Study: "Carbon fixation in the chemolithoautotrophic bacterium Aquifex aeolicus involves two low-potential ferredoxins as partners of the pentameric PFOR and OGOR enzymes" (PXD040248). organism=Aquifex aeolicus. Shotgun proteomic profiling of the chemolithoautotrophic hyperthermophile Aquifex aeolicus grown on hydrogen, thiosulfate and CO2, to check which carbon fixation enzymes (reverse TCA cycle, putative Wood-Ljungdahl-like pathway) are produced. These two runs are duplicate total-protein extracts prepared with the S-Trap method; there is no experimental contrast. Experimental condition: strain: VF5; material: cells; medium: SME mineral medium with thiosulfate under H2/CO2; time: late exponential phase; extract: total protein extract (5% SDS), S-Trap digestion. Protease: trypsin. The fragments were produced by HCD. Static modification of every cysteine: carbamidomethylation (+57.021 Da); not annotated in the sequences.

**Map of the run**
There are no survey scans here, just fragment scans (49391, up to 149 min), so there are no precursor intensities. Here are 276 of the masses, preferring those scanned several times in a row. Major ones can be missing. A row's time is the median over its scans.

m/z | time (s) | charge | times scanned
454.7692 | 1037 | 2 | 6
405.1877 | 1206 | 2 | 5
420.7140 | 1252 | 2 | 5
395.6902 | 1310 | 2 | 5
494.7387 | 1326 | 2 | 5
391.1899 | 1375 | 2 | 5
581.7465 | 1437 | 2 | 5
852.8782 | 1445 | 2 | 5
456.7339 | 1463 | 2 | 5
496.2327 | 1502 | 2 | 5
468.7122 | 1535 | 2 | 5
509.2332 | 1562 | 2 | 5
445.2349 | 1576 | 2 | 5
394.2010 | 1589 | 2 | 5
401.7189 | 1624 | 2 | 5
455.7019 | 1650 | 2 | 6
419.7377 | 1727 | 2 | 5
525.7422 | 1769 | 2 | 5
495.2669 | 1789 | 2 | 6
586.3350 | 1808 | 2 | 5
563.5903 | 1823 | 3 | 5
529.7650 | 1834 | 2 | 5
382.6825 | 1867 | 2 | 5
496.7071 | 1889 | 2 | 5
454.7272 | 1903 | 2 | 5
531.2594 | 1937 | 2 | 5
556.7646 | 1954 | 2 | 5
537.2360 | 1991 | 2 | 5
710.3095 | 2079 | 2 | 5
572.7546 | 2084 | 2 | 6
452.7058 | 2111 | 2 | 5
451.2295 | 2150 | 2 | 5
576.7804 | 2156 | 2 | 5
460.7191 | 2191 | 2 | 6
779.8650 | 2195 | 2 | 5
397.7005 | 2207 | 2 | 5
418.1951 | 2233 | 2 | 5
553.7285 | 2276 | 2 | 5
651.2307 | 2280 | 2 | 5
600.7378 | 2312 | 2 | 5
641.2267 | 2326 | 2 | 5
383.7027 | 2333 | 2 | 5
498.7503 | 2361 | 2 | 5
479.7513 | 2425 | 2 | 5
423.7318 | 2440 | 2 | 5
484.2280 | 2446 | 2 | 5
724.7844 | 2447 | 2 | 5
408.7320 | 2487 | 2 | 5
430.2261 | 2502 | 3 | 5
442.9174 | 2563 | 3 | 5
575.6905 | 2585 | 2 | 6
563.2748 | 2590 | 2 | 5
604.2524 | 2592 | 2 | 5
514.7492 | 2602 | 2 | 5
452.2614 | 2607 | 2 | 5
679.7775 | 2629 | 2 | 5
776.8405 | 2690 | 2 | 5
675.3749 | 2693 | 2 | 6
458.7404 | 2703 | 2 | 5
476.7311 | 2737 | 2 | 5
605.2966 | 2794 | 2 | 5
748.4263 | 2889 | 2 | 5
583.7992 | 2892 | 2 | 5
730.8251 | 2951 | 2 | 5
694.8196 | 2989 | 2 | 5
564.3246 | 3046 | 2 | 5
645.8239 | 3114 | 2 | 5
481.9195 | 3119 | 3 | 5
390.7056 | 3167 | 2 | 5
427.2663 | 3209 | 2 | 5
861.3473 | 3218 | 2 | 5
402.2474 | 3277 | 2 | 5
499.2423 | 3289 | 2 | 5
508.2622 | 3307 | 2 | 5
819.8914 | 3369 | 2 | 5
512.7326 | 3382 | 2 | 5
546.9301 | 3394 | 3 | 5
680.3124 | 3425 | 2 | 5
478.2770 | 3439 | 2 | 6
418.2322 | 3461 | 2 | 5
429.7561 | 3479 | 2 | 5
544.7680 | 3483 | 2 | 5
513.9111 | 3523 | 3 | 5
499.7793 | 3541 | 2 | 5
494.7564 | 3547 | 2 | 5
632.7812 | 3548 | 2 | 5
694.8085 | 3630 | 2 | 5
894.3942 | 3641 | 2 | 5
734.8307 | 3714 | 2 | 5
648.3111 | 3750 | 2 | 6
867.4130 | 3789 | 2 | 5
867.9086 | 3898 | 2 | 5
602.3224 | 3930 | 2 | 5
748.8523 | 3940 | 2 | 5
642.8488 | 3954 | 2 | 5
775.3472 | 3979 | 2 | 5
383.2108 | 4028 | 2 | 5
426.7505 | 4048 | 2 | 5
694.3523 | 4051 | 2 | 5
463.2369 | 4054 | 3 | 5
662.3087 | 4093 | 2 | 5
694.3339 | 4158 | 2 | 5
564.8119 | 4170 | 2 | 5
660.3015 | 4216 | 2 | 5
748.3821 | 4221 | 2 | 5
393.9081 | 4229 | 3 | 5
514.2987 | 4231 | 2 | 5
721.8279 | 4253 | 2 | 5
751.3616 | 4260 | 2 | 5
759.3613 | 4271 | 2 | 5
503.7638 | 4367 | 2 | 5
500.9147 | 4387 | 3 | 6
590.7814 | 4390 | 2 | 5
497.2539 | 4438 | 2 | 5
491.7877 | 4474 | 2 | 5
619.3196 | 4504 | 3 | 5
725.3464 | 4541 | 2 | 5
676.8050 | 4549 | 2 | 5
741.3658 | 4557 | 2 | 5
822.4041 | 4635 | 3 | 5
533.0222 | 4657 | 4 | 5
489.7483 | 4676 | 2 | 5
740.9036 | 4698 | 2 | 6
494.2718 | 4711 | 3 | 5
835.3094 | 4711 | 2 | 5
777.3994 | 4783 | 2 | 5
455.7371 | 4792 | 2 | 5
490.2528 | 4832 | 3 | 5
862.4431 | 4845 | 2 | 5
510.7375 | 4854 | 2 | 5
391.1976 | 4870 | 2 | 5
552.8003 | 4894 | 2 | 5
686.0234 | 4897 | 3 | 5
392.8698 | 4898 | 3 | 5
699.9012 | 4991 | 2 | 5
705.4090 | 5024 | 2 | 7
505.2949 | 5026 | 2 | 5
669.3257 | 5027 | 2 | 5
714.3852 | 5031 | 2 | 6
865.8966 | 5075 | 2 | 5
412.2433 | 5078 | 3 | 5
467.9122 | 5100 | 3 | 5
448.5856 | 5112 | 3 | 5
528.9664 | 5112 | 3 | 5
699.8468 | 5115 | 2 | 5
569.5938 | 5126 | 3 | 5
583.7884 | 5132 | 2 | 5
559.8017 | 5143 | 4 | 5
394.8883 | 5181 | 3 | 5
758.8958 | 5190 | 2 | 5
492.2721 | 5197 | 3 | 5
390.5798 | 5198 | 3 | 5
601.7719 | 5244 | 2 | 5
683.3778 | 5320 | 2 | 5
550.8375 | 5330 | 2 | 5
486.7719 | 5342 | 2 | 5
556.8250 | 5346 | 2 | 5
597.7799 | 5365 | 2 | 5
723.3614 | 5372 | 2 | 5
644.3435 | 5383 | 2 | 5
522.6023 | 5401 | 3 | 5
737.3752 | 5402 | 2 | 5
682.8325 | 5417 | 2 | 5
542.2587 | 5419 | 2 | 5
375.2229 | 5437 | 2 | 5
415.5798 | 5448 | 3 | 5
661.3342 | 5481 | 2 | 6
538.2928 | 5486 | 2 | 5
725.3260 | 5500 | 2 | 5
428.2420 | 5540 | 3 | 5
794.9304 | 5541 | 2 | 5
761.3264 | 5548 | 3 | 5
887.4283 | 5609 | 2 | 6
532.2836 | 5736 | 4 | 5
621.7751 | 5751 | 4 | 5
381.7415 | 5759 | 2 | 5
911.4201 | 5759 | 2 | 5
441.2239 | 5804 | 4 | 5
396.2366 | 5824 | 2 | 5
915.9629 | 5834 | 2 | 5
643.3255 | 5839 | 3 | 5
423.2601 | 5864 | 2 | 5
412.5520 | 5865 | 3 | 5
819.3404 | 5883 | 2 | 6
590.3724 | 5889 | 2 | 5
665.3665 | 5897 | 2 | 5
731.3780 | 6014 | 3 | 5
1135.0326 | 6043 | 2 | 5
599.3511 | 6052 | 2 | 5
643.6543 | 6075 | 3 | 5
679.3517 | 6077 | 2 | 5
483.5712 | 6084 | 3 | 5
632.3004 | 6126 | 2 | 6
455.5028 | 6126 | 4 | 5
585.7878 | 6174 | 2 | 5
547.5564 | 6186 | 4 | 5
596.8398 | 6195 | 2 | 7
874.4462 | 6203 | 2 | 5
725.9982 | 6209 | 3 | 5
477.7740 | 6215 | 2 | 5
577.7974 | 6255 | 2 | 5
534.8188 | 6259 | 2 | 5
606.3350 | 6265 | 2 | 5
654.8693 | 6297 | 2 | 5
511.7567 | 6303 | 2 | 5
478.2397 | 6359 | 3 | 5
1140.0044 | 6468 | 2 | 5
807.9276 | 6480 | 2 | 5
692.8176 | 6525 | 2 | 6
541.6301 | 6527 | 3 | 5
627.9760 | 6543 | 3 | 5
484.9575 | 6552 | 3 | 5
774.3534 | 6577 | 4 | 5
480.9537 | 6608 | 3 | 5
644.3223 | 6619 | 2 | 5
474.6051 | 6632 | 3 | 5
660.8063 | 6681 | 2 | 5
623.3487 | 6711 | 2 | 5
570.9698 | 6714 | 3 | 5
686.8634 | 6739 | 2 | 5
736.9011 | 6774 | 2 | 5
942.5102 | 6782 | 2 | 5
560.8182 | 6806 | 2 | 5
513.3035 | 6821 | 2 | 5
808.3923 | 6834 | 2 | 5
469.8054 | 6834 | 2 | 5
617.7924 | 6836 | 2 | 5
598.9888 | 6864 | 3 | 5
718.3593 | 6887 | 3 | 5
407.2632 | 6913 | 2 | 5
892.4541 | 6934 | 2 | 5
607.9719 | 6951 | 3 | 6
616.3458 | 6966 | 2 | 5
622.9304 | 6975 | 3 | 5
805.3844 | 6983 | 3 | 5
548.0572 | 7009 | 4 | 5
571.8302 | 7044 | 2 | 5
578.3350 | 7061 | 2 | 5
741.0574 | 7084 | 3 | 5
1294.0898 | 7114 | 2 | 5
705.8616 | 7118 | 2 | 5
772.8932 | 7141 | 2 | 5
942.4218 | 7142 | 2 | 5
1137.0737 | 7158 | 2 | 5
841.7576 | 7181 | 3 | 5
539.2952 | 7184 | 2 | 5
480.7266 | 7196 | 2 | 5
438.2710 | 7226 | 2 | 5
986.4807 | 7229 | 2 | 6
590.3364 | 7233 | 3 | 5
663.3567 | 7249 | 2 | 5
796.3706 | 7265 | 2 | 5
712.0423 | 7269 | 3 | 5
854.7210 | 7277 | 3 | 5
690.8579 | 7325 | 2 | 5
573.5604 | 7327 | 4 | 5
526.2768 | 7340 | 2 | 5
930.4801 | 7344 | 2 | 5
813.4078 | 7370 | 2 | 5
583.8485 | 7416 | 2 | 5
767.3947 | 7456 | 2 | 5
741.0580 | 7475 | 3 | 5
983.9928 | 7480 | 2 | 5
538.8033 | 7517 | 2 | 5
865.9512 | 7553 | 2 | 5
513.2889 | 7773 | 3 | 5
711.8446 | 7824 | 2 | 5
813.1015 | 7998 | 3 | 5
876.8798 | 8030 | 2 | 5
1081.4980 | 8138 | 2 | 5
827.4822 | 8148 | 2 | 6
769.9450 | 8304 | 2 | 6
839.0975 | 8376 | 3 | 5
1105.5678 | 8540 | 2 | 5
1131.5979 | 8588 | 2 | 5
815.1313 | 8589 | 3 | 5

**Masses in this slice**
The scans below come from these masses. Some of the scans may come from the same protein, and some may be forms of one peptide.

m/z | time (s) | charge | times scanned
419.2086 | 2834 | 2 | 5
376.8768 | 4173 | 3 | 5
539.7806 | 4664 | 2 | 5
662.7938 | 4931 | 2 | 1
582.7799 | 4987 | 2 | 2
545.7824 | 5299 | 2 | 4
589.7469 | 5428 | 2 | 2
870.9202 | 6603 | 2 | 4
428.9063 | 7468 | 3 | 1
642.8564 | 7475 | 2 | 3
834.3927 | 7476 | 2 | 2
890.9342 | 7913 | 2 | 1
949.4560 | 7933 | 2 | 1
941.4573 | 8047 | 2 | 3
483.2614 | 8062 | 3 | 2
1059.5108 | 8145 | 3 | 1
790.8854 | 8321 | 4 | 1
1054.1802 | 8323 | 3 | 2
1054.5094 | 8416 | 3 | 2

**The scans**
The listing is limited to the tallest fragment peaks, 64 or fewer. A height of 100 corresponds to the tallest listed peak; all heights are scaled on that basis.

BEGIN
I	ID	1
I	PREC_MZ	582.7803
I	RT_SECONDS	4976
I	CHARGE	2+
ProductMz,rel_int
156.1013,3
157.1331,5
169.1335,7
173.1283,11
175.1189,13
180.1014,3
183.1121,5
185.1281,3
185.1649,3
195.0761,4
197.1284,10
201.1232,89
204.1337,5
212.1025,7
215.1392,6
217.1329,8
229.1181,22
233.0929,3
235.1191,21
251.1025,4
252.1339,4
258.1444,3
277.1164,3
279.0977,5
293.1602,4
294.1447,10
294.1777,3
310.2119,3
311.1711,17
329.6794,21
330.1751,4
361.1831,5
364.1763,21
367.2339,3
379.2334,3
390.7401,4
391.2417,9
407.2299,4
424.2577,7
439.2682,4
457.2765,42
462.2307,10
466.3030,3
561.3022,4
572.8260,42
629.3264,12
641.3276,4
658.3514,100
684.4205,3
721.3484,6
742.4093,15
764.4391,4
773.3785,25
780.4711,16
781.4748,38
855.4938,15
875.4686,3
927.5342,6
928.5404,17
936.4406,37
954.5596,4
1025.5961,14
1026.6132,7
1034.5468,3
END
Candidates, best first:
1. DIYDPVTGER (99%)
From: Glutamine synthetase (glnA, O66514)
Matched peaks: y6 658.3514; a2 201.1232; y8 936.4406; y7 773.3785; b2 229.1181; y6^2+ 329.6794; y1 175.1189; internal PV 197.1284; y4 462.2307; internal PV-28 169.1335; internal YD 279.0977; y3 361.1831; internal YD-28 251.1025; y6-17 641.3276; y5 561.3022; internal VTG 258.1444

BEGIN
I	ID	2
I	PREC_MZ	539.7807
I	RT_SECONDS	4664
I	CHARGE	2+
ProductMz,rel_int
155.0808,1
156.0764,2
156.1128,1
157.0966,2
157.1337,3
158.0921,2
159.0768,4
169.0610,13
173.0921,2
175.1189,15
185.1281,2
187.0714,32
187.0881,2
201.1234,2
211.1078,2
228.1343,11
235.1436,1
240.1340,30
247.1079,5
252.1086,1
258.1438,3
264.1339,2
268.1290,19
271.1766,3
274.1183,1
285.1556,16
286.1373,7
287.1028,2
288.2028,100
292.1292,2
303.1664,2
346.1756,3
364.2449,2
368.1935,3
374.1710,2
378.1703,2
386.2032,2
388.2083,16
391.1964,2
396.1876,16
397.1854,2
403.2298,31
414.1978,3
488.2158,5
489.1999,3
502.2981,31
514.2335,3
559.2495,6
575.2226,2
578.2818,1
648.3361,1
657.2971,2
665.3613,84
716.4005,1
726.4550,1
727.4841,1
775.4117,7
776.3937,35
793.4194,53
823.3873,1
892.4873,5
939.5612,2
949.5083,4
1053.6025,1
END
Candidates, best first:
1. EGVQYVDLR (99%)
From: Glutamine synthetase (glnA, O66514)
Matched peaks: y2 288.2028; y5 665.3613; y6 793.4194; y6-17 776.3937; b2 187.0714; y3 403.2298; y4 502.2981; b3-18 268.1290; b4-18 396.1876; internal GVQ 285.1556; y6-18^2+ 388.2083; y1 175.1189; b2-18 169.0610; internal VQ 228.1343; y6-18 775.4117; b3 286.1373; b5-18 559.2495; y7 892.4873; y8 949.5083; a2 159.0768; a3 258.1438; y2-17 271.1766; b4 414.1978; internal QY-28 264.1339; y3-17 386.2032; y1-17 158.0921; internal GV 157.0966; internal QY 292.1292; internal VQY 391.1964; y5-17 648.3361

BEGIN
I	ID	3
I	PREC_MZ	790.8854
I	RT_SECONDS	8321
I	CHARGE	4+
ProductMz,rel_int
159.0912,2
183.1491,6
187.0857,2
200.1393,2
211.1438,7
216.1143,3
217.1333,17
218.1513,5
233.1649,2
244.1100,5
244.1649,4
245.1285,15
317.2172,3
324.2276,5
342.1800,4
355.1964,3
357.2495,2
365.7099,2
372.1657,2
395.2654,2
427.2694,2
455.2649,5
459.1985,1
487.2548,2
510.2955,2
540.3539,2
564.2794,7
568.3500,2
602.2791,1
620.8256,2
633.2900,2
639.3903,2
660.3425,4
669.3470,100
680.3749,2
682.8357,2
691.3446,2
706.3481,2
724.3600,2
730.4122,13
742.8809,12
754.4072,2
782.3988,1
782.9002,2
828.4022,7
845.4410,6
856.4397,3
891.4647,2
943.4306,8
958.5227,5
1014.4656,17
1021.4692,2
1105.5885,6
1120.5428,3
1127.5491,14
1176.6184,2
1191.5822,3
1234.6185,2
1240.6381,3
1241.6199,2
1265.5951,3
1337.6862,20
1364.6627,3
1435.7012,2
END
Candidates, best first:
1. GWQSINESDMLAKPDPNTAFIDPFIEPK (90%)
From: Glutamine synthetase (glnA, O66514)
Matched peaks: y6 730.4122; y7 845.4410; y9 1105.5885; b2 244.1100; y8 958.5227; y2 244.1649; a2 216.1143; y3-18 355.1964; W immonium 159.0912; y6^2+ 365.7099; b3 372.1657; y10 1176.6184; b4 459.1985

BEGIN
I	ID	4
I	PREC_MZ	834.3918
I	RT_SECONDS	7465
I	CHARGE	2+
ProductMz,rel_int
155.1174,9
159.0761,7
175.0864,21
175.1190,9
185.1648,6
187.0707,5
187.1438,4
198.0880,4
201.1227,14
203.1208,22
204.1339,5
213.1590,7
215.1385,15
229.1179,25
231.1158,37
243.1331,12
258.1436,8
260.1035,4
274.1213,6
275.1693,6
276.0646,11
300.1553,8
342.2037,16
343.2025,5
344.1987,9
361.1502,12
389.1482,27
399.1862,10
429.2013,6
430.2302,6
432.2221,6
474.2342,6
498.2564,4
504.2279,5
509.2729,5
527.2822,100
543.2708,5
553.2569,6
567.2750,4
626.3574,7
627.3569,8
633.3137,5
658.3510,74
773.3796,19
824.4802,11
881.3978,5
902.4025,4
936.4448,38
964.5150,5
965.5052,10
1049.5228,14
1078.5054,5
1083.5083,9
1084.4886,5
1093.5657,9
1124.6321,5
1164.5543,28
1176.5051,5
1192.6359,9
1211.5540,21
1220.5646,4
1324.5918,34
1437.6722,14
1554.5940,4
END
Compared with scan 1, the neutral mass is about 503.22 Da heavier. The peaks in common include scan 1's y1, y6, y7 and y8.
Candidates, best first:
1. VMICDIYDPVTGER (99%)
From: Glutamine synthetase (glnA, O66514)
Matched peaks: y6 658.3510; y8 936.4448; b2 231.1158; y11 1324.5918; y10 1164.5543; internal ICD 389.1482; a2 203.1208; y7 773.3796; y12 1437.6722; y9 1049.5228; b3 344.1987; y1 175.1190; internal VTG 258.1436; b4 504.2279

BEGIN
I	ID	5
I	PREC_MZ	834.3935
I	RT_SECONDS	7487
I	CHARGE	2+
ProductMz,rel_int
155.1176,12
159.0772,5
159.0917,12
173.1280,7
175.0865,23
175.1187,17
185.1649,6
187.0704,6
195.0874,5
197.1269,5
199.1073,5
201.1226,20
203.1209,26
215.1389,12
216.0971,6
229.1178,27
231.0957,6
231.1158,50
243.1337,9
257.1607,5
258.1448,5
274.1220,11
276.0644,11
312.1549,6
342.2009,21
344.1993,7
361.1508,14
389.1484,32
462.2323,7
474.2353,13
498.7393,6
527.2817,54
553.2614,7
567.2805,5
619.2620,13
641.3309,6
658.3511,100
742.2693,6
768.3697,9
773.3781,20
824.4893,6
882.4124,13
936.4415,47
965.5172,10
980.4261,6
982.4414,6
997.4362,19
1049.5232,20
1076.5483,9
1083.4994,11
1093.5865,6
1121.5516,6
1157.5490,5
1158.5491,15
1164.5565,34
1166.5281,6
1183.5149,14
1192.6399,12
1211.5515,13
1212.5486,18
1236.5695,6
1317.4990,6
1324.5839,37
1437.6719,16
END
The same precursor as scan 4 and at about the same time. The peaks in common include scan 4's y1, y6, y7, y8, y9, y10, y11 and y12.
Candidates, best first:
1. VMICDIYDPVTGER (99%)
From: Glutamine synthetase (glnA, O66514)
Matched peaks: y6 658.3511; b2 231.1158; y8 936.4415; y11 1324.5839; y10 1164.5565; internal ICD 389.1484; internal DI 229.1178; a2 203.1209; y7 773.3781; y9 1049.5232; internal VT 201.1226; y1 175.1187; y12 1437.6719; b5 619.2620; internal CD 276.0644; internal IC 274.1220; internal VT-28 173.1280; y4 462.2323; b3 344.1993; y6-17 641.3309; internal GE 187.0704; internal DPV 312.1549; internal TG 159.0772; internal VTG 258.1448; internal PV 197.1269

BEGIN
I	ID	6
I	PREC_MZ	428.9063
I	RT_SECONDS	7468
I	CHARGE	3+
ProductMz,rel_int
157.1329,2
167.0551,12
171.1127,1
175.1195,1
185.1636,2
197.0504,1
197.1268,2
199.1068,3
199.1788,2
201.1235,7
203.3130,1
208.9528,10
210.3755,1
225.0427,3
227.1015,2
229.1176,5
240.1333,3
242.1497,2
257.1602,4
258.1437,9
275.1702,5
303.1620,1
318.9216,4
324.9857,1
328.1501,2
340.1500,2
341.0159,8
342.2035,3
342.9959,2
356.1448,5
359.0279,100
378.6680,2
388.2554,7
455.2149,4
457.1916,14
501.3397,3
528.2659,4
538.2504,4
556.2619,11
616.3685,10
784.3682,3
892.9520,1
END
Candidates, best first:
1. TPEEVLDLIQK (99%)
From: Glutamine synthetase (glnA, O66514)
Matched peaks: b4 457.1916; b5 556.2619; y5 616.3685; y2-17 258.1437; y3 388.2554; internal PEE 356.1448; y2 275.1702; a5 528.2659; y2-18 257.1602; b5-18 538.2504; internal PEEV 455.2149; internal EVL 342.2035; b7 784.3682; y4 501.3397; b2 199.1068; b3 328.1501; a2 171.1127

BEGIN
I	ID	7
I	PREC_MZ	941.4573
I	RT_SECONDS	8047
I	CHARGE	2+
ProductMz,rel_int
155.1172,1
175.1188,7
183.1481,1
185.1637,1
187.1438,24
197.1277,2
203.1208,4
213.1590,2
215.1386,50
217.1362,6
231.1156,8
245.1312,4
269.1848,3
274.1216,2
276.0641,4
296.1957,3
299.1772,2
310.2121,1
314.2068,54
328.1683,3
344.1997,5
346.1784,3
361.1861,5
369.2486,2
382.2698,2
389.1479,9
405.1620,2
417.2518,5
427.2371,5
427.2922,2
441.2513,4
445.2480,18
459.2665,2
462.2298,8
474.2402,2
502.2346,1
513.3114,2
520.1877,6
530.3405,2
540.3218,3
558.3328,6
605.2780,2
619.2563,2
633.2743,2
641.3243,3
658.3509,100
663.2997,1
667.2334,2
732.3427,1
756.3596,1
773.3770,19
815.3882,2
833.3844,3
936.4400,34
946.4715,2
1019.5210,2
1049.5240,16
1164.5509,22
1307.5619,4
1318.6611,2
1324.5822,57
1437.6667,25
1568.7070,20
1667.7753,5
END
Compared with scan 5, this peptide measures about 214.13 Da heavier. Shared peaks include that scan's y4, y6, y7, y8, y9, y10, y11 and y12. Moved by the same mass: that scan's b2 to 445.2480 (b4 here), b3 to 558.3328 (b5 here), b5 to 833.3844 (b7 here).
Candidates, best first:
1. TLVMICDIYDPVTGER (99%)
From: Glutamine synthetase (glnA, O66514)
Matched peaks: y6 658.3509; y11 1324.5822; b3 314.2068; b2 215.1386; y8 936.4400; y12 1437.6667; a2 187.1438; y10 1164.5509; y13 1568.7070; y7 773.3770; b4 445.2480; y9 1049.5240; internal ICD 389.1479; y4 462.2298; internal VM 231.1156; y1 175.1188; internal MICD 520.1877; internal MI-28 217.1362; b5 558.3328; b4-18 427.2371; y3 361.1861; internal LVM 344.1997; a4 417.2518; y14 1667.7753; internal CD 276.0641; y11-17 1307.5619; internal VM-28 203.1208; internal MI 245.1312; y6-17 641.3243; b7 833.3844; b5-18 540.3218; b3-18 296.1957; internal IC 274.1216; b8 946.4715; internal LV 213.1590; b2-18 197.1277; internal MIC 405.1620; internal ICDI 502.2346; internal LV-28 185.1637

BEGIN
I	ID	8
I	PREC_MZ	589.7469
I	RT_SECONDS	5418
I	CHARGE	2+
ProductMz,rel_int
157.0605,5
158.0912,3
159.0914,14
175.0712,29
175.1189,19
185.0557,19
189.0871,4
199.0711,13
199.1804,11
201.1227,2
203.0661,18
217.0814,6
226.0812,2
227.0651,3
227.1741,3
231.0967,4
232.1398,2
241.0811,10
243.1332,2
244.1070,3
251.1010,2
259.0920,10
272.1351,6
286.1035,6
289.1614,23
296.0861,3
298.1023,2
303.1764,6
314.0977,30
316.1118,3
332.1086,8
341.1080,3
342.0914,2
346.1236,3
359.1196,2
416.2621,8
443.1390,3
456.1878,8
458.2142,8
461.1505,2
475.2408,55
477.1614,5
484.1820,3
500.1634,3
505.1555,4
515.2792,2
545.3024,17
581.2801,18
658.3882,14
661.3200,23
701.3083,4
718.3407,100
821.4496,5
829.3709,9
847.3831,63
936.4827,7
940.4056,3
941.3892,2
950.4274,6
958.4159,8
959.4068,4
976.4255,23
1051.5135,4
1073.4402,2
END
Candidates, best first:
1. DSEEGWWNR (99%)
From: Glutamine synthetase (glnA, O66514)
Matched peaks: y5 718.3407; y6 847.3831; y3 475.2408; b3-18 314.0977; a2 175.0712; y4 661.3200; y7 976.4255; y2 289.1614; y1 175.1189; b2-18 185.0557; b2 203.0661; W immonium 159.0914; internal SE-18 199.0711; internal EE 259.0920; internal EE-18 241.0811; y6-18 829.3709; y7-18 958.4159; y3-17 458.2142; b3 332.1086; y2-17 272.1351; internal SE 217.0814; y7-17 959.4068; internal EE-28 231.0967; y5-17 701.3083; internal SE-28 189.0871; internal EEG 316.1118; internal GW 244.1070; b4-18 443.1390; b5-18 500.1634; y1-17 158.0912; internal SEE 346.1236; internal EEG-18 298.1023; b4 461.1505

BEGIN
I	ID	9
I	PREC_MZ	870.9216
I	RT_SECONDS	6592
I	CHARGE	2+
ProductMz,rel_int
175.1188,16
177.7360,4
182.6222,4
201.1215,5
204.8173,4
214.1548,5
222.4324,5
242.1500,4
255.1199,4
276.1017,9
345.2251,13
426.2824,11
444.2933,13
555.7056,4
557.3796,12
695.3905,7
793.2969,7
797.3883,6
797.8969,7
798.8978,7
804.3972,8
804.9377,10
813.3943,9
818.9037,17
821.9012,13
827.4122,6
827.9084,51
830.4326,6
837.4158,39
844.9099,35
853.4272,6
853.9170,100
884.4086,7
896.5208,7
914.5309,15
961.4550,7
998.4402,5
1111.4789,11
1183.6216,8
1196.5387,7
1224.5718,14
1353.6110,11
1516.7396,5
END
Candidates, best first: none found

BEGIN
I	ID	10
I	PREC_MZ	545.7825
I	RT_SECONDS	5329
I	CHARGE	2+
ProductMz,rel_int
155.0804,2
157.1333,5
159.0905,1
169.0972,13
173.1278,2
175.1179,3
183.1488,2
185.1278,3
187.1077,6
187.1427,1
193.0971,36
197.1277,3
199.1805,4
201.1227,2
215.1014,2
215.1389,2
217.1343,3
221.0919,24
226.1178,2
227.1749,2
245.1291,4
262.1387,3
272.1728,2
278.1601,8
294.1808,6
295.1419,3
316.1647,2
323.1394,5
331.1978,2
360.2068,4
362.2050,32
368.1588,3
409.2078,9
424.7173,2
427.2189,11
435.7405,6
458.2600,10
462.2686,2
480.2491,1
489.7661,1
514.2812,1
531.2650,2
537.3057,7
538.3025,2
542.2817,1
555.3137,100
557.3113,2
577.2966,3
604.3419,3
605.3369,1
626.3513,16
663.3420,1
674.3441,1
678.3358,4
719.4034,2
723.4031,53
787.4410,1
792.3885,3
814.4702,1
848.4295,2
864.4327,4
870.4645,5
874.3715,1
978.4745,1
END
Candidates, best first:
1. GYFPAPPVDK (99%)
From: Glutamine synthetase (glnA, O66514)
Matched peaks: y5 555.3137; y7 723.4031; a2 193.0971; y7^2+ 362.2050; b2 221.0919; y6 626.3513; internal PA 169.0972; y4 458.2600; internal PPVD 409.2078; y5^2+ 278.1601; y5-18 537.3057; y8^2+ 435.7405; internal VD-28 187.1077; internal PPV 294.1808; y8 870.4645; internal FP 245.1291; internal PAPPVD 577.2966; internal FP-28 217.1343; b3 368.1588; y2 262.1387; internal PV 197.1277; internal FPA 316.1647; internal VD 215.1014; internal PAPPV 462.2686

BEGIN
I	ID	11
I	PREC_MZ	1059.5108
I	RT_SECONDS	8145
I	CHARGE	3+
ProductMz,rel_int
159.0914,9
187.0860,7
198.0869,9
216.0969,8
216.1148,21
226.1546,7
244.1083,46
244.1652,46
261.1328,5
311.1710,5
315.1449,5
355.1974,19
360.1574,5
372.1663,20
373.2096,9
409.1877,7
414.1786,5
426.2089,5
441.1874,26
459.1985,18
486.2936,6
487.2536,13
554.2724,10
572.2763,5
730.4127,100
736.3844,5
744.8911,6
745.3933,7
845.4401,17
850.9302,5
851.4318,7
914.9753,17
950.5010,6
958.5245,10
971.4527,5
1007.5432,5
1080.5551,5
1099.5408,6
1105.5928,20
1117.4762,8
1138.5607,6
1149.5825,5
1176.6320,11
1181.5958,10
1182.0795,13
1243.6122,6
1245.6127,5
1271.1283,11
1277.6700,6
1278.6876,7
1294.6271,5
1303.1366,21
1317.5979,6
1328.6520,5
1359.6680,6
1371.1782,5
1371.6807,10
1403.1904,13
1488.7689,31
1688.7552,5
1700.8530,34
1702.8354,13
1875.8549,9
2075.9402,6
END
Relative to scan 3, the neutral mass is about 16.00 Da heavier. The peaks in common include that scan's b3, b4, y2, y6, y7, y8, y9 and y10.
Candidates, best first:
1. GWQSINESDM[+15.9949]LAKPDPNTAFIDPFIEPK (99%)
From: Glutamine synthetase (glnA, O66514)
Matched peaks: y6 730.4127; b2 244.1083; y2 244.1652; y15 1700.8530; y13 1488.7689; b4-18 441.1874; y23^2+ 1303.1366; a2 216.1148; b3 372.1663; y9 1105.5928; y3-18 355.1974; b4 459.1985; y16^2+ 914.9753; y7 845.4401; internal PFIE 487.2536; y25^2+ 1403.1904; y10 1176.6320; y23-64^2+ 1271.1283; y25-64^2+ iso1 1371.6807; y8 958.5245; y21^2+ 1181.5958; b5-18 554.2724; y3 373.2096; W immonium 159.0914; internal QS-18 198.0869; internal QS 216.0969; y15^2+ iso1 851.4318; y2-18 226.1546; y13^2+ iso1 745.3933; y13^2+ 744.8911; y11 1277.6700; y24^2+ 1359.6680; y4 486.2936; y17^2+ 950.5010; y25-64^2+ 1371.1782; b15 1688.7552; y23-17^2+ 1294.6271; y21-64^2+ 1149.5825; y13-17^2+ 736.3844; y15^2+ 850.9302; b5 572.2763; y19^2+ 1080.5551; internal DPF 360.1574; internal WQ 315.1449

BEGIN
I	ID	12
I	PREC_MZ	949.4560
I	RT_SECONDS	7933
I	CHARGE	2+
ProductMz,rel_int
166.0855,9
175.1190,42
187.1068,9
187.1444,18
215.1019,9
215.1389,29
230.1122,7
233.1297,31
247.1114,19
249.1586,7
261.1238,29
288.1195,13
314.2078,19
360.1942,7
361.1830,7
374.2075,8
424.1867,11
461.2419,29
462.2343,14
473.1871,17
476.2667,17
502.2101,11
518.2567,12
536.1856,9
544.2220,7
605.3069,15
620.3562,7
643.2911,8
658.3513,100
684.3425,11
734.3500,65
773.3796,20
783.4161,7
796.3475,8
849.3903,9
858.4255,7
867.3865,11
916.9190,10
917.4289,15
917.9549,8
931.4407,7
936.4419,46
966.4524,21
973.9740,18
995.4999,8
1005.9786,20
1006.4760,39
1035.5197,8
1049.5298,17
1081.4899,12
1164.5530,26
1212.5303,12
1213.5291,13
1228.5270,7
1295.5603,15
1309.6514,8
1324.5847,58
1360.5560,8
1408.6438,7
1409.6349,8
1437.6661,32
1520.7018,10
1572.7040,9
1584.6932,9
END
Compared with scan 7, the neutral mass is about 16.00 Da heavier. The peaks in common include scan 7's y4, y6, y7, y8, y9, y10, y11 and y12. Shifted by that mass: scan 7's b4 to 461.2419, b7 to 849.3903, y13 to 1584.6932.
Candidates, best first:
1. TLVM[+15.9949]ICDIYDPVTGER (99%)
From: Glutamine synthetase (glnA, O66514)
Matched peaks: y6 658.3513; y11 1324.5847; y8 936.4419; y1 175.1190; y12 1437.6661; b4 461.2419; b2 215.1389; y10 1164.5530; y7 773.3796; b3 314.2078; internal VM[+15.9949] 247.1114; a2 187.1444; y9 1049.5298; y4 462.2343; internal TGE 288.1195; y13-64 1520.7018; y13 1584.6932; b7 849.3903; internal M[+15.9949]ICD 536.1856; internal LVM[+15.9949] 360.1942; y3 361.1830

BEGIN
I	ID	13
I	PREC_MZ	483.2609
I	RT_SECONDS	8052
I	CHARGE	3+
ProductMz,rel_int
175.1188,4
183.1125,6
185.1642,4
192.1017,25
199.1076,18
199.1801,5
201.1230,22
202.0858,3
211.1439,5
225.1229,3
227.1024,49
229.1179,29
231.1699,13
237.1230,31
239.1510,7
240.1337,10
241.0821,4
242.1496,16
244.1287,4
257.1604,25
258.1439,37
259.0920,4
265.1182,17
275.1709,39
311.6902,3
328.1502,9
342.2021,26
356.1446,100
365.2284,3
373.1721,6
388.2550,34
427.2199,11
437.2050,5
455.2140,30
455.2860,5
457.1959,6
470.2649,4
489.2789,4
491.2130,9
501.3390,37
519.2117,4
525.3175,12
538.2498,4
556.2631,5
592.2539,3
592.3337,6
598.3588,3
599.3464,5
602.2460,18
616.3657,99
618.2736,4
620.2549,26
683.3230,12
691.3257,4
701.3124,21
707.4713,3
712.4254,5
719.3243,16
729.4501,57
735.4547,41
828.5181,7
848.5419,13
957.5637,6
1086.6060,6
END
Against scan 6, this peptide measures about 163.06 Da heavier. Shared peaks include scan 6's y2, y3, y4 and y5. Moved by the same mass: scan 6's b3 to 491.2130 (b4 here), b4 to 620.2549 (b5 here), b5 to 719.3243 (b6 here).
Candidates, best first:
1. YTPEEVLDLIQK (99%)
From: Glutamine synthetase (glnA, O66514)
Matched peaks: internal PEE 356.1446; y5 616.3657; y6 729.4501; internal PE 227.1024; y2 275.1709; y2-17 258.1439; y4 501.3390; y3 388.2550; a2 237.1230; internal PEEV 455.2140; internal EV 229.1179; internal EVL 342.2021; b5 620.2549; y2-18 257.1604; internal EV-28 201.1230; b6-18 701.3124; internal TP 199.1076; b5-18 602.2460; b2 265.1182; b6 719.3243; internal IQ 242.1496; internal PEEVLD 683.3230; internal TPE 328.1502; b4 491.2130; y7 828.5181; y9 1086.6060; internal TPEE 457.1959; y10^2+ 592.3337; y8 957.5637; y6-17 712.4254; internal LDLI 455.2860; internal EE 259.0920; a6 691.3257; internal EE-18 241.0821; y6^2+ 365.2284; y5-18 598.3588

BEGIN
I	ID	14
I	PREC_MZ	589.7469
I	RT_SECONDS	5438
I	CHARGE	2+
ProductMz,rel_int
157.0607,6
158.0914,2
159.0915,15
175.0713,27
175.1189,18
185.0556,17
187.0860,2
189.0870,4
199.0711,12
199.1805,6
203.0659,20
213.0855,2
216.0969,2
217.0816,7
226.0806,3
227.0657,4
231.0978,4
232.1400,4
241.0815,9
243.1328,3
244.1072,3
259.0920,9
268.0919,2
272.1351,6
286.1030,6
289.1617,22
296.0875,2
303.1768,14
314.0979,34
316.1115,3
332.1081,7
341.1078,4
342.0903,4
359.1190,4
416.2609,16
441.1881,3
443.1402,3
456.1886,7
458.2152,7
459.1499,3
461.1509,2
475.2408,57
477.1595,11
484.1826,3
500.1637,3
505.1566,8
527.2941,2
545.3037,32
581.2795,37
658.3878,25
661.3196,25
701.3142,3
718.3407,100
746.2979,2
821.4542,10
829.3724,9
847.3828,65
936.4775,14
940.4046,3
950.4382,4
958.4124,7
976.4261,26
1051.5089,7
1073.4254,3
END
Same precursor as scan 8 and at about the same time. The peaks in common include scan 8's b4, y1, y2, y3, y4, y5, y6 and y7.
Candidates, best first:
1. DSEEGWWNR (99%)
From: Glutamine synthetase (glnA, O66514)
Matched peaks: y5 718.3407; y6 847.3828; y3 475.2408; b3-18 314.0979; a2 175.0713; y7 976.4261; y4 661.3196; y2 289.1617; b2 203.0659; y1 175.1189; b2-18 185.0556; W immonium 159.0915; internal SE-18 199.0711; y6-18 829.3724; internal EE 259.0920; internal EE-18 241.0815; internal SE 217.0816; y3-17 458.2152; b3 332.1081; y7-18 958.4124; y2-17 272.1351; internal SE-28 189.0870; internal EE-28 231.0978; y5-17 701.3142; internal EEG 316.1115; internal GW 244.1072; b4-18 443.1402; b5-18 500.1637; b4 461.1509; y1-17 158.0914

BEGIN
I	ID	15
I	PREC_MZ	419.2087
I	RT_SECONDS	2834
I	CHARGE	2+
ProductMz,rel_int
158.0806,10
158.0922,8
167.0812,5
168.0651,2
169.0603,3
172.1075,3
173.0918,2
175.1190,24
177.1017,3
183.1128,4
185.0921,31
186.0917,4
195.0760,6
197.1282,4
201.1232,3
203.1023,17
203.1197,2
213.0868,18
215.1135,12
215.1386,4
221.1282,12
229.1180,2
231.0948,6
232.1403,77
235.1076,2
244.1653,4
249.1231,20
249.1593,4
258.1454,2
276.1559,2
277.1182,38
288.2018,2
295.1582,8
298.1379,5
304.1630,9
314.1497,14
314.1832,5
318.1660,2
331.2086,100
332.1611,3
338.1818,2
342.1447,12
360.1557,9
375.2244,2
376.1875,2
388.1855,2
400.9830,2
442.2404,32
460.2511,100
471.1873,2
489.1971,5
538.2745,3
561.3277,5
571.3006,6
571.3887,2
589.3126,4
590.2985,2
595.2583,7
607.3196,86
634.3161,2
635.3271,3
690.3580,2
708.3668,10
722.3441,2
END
Candidates, best first:
1. ETFEVGR (99%)
From: Glutamine synthetase (glnA, O66514)
Matched peaks: y3 331.2086; y4 460.2511; y5 607.3196; y2 232.1403; internal FE 277.1182; y4-18 442.2404; y1 175.1190; internal TF 249.1231; b2-18 213.0868; a2 203.1023; internal TF-28 221.1282; y2-17 215.1135; y6 708.3668; b3-18 360.1557; y5^2+ 304.1630; y5-18^2+ 295.1582; y1-17 158.0922; b2 231.0948; y3-17 314.1832; b4-18 489.1971; y5-18 589.3126; internal EV-28 201.1232; y6-18 690.3580; y5-17 590.2985; internal FEV 376.1875; internal EV 229.1180

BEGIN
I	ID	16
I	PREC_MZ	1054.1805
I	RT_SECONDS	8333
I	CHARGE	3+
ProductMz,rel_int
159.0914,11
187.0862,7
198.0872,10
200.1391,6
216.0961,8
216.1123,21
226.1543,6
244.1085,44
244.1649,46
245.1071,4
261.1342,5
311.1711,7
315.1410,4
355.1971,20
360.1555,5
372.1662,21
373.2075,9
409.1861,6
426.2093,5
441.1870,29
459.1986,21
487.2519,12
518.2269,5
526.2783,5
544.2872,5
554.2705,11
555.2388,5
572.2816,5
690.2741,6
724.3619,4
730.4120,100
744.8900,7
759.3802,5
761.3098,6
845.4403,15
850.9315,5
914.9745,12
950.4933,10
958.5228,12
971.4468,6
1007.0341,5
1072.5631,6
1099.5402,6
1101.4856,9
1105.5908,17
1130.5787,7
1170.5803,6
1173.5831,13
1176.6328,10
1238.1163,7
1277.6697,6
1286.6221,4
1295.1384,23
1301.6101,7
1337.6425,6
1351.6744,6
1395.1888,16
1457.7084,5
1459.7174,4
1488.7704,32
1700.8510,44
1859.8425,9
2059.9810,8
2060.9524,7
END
The same neutral mass as scan 3, in a different charge state and at about the same time. The peaks in common include that scan's b3, b4, y2, y6, y7, y8, y9 and y10.
Candidates, best first:
1. GWQSINESDMLAKPDPNTAFIDPFIEPK (99%)
From: Glutamine synthetase (glnA, O66514)
Matched peaks: y6 730.4120; y2 244.1649; y15 1700.8510; b2 244.1085; y13 1488.7704; b4-18 441.1870; y23^2+ 1295.1384; b3 372.1662; a2 216.1123; b4 459.1986; y3-18 355.1971; y9 1105.5908; y25^2+ 1395.1888; y7 845.4403; y21^2+ 1173.5831; internal PFIE 487.2519; y16^2+ 914.9745; y8 958.5228; b5-18 554.2705; W immonium 159.0914; internal QS-18 198.0872; y10 1176.6328; y17^2+ 950.4933; y3 373.2075; internal QS 216.0961; y22^2+ 1238.1163; y13^2+ 744.8900; y2-18 226.1543; y24^2+ 1351.6744; internal AK 200.1391; y19^2+ 1072.5631; y11 1277.6697; y18^2+ 1007.0341; internal DML 360.1555; y15^2+ 850.9315; a5 544.2872; b5 572.2816; y23-17^2+ 1286.6221

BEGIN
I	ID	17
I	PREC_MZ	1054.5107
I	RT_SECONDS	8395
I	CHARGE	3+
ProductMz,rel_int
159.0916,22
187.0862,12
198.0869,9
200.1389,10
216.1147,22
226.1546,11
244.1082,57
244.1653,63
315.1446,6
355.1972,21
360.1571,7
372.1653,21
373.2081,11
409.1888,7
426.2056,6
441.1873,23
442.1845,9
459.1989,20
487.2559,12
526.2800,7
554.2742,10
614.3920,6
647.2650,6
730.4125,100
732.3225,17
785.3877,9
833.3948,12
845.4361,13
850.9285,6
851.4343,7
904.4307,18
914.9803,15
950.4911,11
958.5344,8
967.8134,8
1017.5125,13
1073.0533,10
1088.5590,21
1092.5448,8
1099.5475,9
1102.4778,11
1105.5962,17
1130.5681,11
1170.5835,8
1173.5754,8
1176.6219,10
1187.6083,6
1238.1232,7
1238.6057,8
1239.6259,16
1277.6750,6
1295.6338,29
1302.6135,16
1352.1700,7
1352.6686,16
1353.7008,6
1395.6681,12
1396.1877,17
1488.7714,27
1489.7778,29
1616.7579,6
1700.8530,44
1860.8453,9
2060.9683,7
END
Relative to scan 16, the neutral mass is about 0.99 Da heavier. Recurring here: that scan's y11, y13, y15, y15^2+, y16^2+, y17^2+, y21^2+ and y22^2+. Shifted by that mass, divided by the ion's charge: that scan's y23^2+ to 1295.6338, y24^2+ to 1352.1700, y25^2+ to 1395.6681.
Candidates, best first:
1. GWQSIN[+0.9840]ESDMLAKPDPNTAFIDPFIEPK (55%)
From: Glutamine synthetase (glnA, O66514), if the peptide is right
Matched peaks: y6 730.4125; y2 244.1653; b2 244.1082; y15 1700.8530; y23^2+ 1295.6338; y13 iso1 1489.7778; y13 1488.7714; b4-18 441.1873; W immonium 159.0916; a2 216.1147; y9-17 1088.5590; b3 372.1653; y3-18 355.1972; b4 459.1989; y9 1105.5962; y24^2+ iso1 1352.6686; y16^2+ 914.9803; y7 845.4361; y25^2+ 1395.6681; internal PFIE 487.2559; y17^2+ 950.4911; y3 373.2081; y2-18 226.1546; b5-18 554.2742; y10 1176.6219; internal AK 200.1389; y21^2+ 1173.5754; y8 958.5344; y22^2+ 1238.1232; y24^2+ 1352.1700; y15^2+ iso1 851.4343; internal DML 360.1571; internal WQ 315.1446; y15^2+ 850.9285; y11 1277.6750

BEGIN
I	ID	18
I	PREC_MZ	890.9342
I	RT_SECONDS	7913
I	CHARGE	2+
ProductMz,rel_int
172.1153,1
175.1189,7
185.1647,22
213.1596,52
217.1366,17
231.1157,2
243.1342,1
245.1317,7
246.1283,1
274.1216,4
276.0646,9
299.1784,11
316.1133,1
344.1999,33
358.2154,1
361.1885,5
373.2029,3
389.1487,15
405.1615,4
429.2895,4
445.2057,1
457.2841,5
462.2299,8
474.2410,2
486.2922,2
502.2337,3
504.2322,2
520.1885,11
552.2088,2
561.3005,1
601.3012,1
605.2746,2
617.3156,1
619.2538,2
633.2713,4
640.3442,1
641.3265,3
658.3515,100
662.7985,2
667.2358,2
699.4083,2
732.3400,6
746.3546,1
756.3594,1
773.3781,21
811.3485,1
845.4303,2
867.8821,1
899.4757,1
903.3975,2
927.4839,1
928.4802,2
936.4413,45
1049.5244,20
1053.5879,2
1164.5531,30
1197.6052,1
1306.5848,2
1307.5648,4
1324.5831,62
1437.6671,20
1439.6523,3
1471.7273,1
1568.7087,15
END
Against scan 7, the neutral mass is about 101.05 Da lighter. The peaks in common include scan 7's y6, y7, y8, y9, y10, y11, y12 and y13. Moved by the same mass: scan 7's b3 to 213.1596 (b2 here), b4 to 344.1999 (b3 here), b5 to 457.2841 (b4 here), b7 to 732.3400 (b6 here), b8 to 845.4303 (b7 here).
Candidates, best first:
1. LVMICDIYDPVTGER (99%)
From: Glutamine synthetase (glnA, O66514)
Matched peaks: y6 658.3515; y11 1324.5831; b2 213.1596; y8 936.4413; b3 344.1999; y10 1164.5531; a2 185.1647; y7 773.3781; y9 1049.5244; y12 1437.6671; internal MI-28 217.1366; internal ICD 389.1487; y13 1568.7087; internal MICD 520.1885; internal CD 276.0646; y4 462.2299; y1 175.1189; internal MI 245.1317; b6 732.3400; b4 457.2841; y11-17 1307.5648; internal MIC 405.1615; a4 429.2895; internal IC 274.1216; internal ICDI 502.2337; y6-17 641.3265; internal VMIC 504.2322; internal VM 231.1157; y11^2+ 662.7985; internal CDIY 552.2088; b7 845.4303; y4-17 445.2057; internal IC-28 246.1283; y5 561.3005; y6-18 640.3442; b5 617.3156

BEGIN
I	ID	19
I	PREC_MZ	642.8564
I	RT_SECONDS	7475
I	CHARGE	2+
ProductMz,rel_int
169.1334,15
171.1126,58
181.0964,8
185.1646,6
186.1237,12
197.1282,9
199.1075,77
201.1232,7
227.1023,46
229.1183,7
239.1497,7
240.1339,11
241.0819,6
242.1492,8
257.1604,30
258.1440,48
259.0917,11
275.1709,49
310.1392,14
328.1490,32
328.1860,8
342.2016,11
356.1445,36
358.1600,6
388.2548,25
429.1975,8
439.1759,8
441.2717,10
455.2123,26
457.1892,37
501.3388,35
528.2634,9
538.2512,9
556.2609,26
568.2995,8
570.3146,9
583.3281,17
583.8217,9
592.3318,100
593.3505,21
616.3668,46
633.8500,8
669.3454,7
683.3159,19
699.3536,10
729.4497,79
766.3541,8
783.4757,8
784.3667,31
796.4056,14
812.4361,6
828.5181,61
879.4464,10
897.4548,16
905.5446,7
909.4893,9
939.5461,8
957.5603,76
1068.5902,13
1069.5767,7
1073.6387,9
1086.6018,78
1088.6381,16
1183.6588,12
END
The same neutral mass as scan 6, at another charge and at about the same time. The peaks in common include scan 6's b3, b4, b5, b7, y2, y3, y4 and y5.
Candidates, best first:
1. TPEEVLDLIQK (99%)
From: Glutamine synthetase (glnA, O66514)
Matched peaks: y10^2+ 592.3318; y6 729.4497; y9 1086.6018; b2 199.1075; y8 957.5603; y7 828.5181; a2 171.1126; y2 275.1709; y2-17 258.1440; internal PE 227.1023; y5 616.3668; b4 457.1892; internal PEE 356.1445; y4 501.3388; b3 328.1490; b7 784.3667; y2-18 257.1604; internal PEEV 455.2123; b5 556.2609; y3 388.2548; y10-18^2+ 583.3281; b8 897.4548; b3-18 310.1392; y9-18 1068.5902; y10 1183.6588; internal EE 259.0917; internal EVL 342.2016; internal VLDL 441.2717; b8-18 879.4464; y10-17^2+ 583.8217; a5 528.2634; b5-18 538.2512; internal PEEVL 568.2995; y8-18 939.5461; b2-18 181.0964; b7-18 766.3541; a4 429.1975; parent-18^2+ 633.8500; internal IQ 242.1492; internal VLD 328.1860; b6 669.3454; internal EV 229.1183; y9-17 1069.5767; internal EV-28 201.1232; internal EE-18 241.0819; internal EEV 358.1600

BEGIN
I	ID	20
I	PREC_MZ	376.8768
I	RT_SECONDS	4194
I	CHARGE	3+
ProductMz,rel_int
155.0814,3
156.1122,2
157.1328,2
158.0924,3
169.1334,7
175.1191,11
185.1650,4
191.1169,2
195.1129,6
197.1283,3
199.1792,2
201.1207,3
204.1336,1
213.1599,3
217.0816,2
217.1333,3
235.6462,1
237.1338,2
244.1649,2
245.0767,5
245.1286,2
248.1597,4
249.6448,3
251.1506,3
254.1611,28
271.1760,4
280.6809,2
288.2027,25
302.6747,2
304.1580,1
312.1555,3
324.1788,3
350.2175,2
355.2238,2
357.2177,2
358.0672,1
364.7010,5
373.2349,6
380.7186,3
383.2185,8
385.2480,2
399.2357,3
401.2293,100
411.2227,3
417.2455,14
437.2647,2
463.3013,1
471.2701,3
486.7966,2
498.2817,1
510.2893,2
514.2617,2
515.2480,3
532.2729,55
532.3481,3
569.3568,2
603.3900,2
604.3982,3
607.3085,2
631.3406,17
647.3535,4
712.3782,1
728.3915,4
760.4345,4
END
Candidates, best first: no reliable match

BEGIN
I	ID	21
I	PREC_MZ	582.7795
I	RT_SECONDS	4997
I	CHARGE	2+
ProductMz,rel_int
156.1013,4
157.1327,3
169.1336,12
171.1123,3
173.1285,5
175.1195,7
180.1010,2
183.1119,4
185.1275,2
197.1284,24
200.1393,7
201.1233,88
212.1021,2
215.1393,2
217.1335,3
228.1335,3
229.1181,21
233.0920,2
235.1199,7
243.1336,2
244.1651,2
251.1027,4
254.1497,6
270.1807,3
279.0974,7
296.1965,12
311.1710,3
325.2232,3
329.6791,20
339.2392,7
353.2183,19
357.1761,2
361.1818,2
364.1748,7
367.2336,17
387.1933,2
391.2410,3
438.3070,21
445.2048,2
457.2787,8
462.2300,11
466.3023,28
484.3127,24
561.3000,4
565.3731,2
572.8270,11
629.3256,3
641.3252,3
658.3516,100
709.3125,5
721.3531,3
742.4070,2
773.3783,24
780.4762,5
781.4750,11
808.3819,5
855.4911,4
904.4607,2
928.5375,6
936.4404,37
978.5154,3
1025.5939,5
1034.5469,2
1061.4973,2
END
The same precursor as scan 1 and at about the same time. The peaks in common include that scan's y1, y3, y4, y5, y6, y6^2+, y7 and y8.
Candidates, best first:
1. DIYDPVTGER (99%)
From: Glutamine synthetase (glnA, O66514)
Matched peaks: y6 658.3516; a2 201.1233; y8 936.4404; y7 773.3783; internal PV 197.1284; b2 229.1181; y6^2+ 329.6791; internal PV-28 169.1336; y4 462.2300; y1 175.1195; internal YD 279.0974; internal YD-28 251.1027; y5 561.3000; y6-17 641.3252; y3 361.1818; y7^2+ 387.1933; y4-17 445.2048

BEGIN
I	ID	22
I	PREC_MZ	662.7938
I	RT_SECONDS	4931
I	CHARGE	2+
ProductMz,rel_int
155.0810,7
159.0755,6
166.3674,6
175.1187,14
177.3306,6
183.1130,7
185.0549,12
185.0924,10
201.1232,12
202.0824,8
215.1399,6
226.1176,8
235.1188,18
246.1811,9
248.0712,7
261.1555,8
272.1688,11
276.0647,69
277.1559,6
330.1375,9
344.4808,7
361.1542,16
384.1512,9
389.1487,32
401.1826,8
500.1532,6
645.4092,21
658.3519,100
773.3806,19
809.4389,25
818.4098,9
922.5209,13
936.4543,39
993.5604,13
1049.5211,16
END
Against scan 1, this peptide measures about 160.03 Da heavier. The peaks in common include scan 1's y1, y6 and y7. Shifted by that mass: scan 1's b2 to 389.1487 (b3 here).
Candidates, best first:
1. CDIYDPVTGER (99%)
From: Glutamine synthetase (glnA, O66514)
Matched peaks: y6 658.3519; b2 276.0647; b3 389.1487; y7 773.3806; a3 361.1542; y9 1049.5211; y1 175.1187; internal VT 201.1232; internal VT-18 183.1130; a2 248.0712; internal IY 277.1559; internal TG 159.0755

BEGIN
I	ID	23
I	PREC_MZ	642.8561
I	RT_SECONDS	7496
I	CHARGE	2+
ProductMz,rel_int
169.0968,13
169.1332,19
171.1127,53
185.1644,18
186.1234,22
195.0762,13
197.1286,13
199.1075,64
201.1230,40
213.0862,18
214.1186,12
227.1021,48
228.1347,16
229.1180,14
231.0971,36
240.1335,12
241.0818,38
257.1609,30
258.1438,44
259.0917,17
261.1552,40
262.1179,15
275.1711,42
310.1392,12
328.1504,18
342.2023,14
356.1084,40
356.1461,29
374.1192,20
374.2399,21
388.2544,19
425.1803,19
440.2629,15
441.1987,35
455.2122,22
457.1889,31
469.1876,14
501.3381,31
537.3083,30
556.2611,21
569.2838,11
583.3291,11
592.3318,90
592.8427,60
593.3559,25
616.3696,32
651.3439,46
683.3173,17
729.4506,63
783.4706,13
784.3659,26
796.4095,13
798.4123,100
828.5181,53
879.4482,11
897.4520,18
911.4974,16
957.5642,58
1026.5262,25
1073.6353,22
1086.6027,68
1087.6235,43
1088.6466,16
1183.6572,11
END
Same neutral mass as scan 6, in a different charge state and at about the same time. Shared peaks include scan 6's b3, b4, b5, b7, y2, y3, y4 and y5.
Candidates, best first:
1. TPEEVLDLIQK (99%)
From: Glutamine synthetase (glnA, O66514)
Matched peaks: y10^2+ 592.3318; y9 1086.6027; b2 199.1075; y6 729.4506; y8 957.5642; a2 171.1127; y7 828.5181; internal PE 227.1021; y2-17 258.1438; y2 275.1711; internal EV-28 201.1230; internal EE-18 241.0818; internal EE-28 231.0971; y5 616.3696; y4 501.3381; b4 457.1889; y2-18 257.1609; internal PEE 356.1461; b7 784.3659; internal PEEV 455.2122; b5 556.2611; y3 388.2544; b3 328.1504; b8 897.4520; internal EE 259.0917; internal EV 229.1180; internal EVL 342.2023; b3-18 310.1392; y10-18^2+ 583.3291; b8-18 879.4482; y10 1183.6572

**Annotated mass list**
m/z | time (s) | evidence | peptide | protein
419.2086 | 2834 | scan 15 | ETFEVGR | glnA
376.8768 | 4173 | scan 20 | no label | -
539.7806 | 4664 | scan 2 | EGVQYVDLR | glnA
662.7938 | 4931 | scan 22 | CDIYDPVTGER | glnA
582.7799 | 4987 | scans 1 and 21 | DIYDPVTGER | glnA
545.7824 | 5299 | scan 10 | GYFPAPPVDK | glnA
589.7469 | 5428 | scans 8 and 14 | DSEEGWWNR | glnA
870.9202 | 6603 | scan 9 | no label | -
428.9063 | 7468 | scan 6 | TPEEVLDLIQK | glnA
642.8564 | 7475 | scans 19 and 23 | TPEEVLDLIQK | glnA
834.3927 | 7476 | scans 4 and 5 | VMICDIYDPVTGER | glnA
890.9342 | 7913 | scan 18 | LVMICDIYDPVTGER | glnA
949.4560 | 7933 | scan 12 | TLVM[+15.9949]ICDIYDPVTGER | glnA
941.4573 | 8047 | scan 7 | TLVMICDIYDPVTGER | glnA
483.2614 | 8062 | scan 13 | YTPEEVLDLIQK | glnA
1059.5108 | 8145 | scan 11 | GWQSINESDM[+15.9949]LAKPDPNTAFIDPFIEPK | glnA
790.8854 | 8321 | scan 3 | GWQSINESDMLAKPDPNTAFIDPFIEPK | glnA
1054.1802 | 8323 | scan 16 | GWQSINESDMLAKPDPNTAFIDPFIEPK | glnA
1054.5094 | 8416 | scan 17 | GWQSIN[+0.9840]ESDMLAKPDPNTAFIDPFIEPK (uncertain) | glnA, if the peptide is right

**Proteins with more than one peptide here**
- Scans 1, 2, 3, 4, 5, 6, 7, 8, 10, 11, 12, 13, 14, 15, 16, 18, 19, 21, 22 and 23: 12 peptides of Glutamine synthetase (glnA, O66514). These scans cover residues 4-24, 45-51, 60-103, 156-164 and 178-187 of its 469 residues. Scan 17 may belong here too.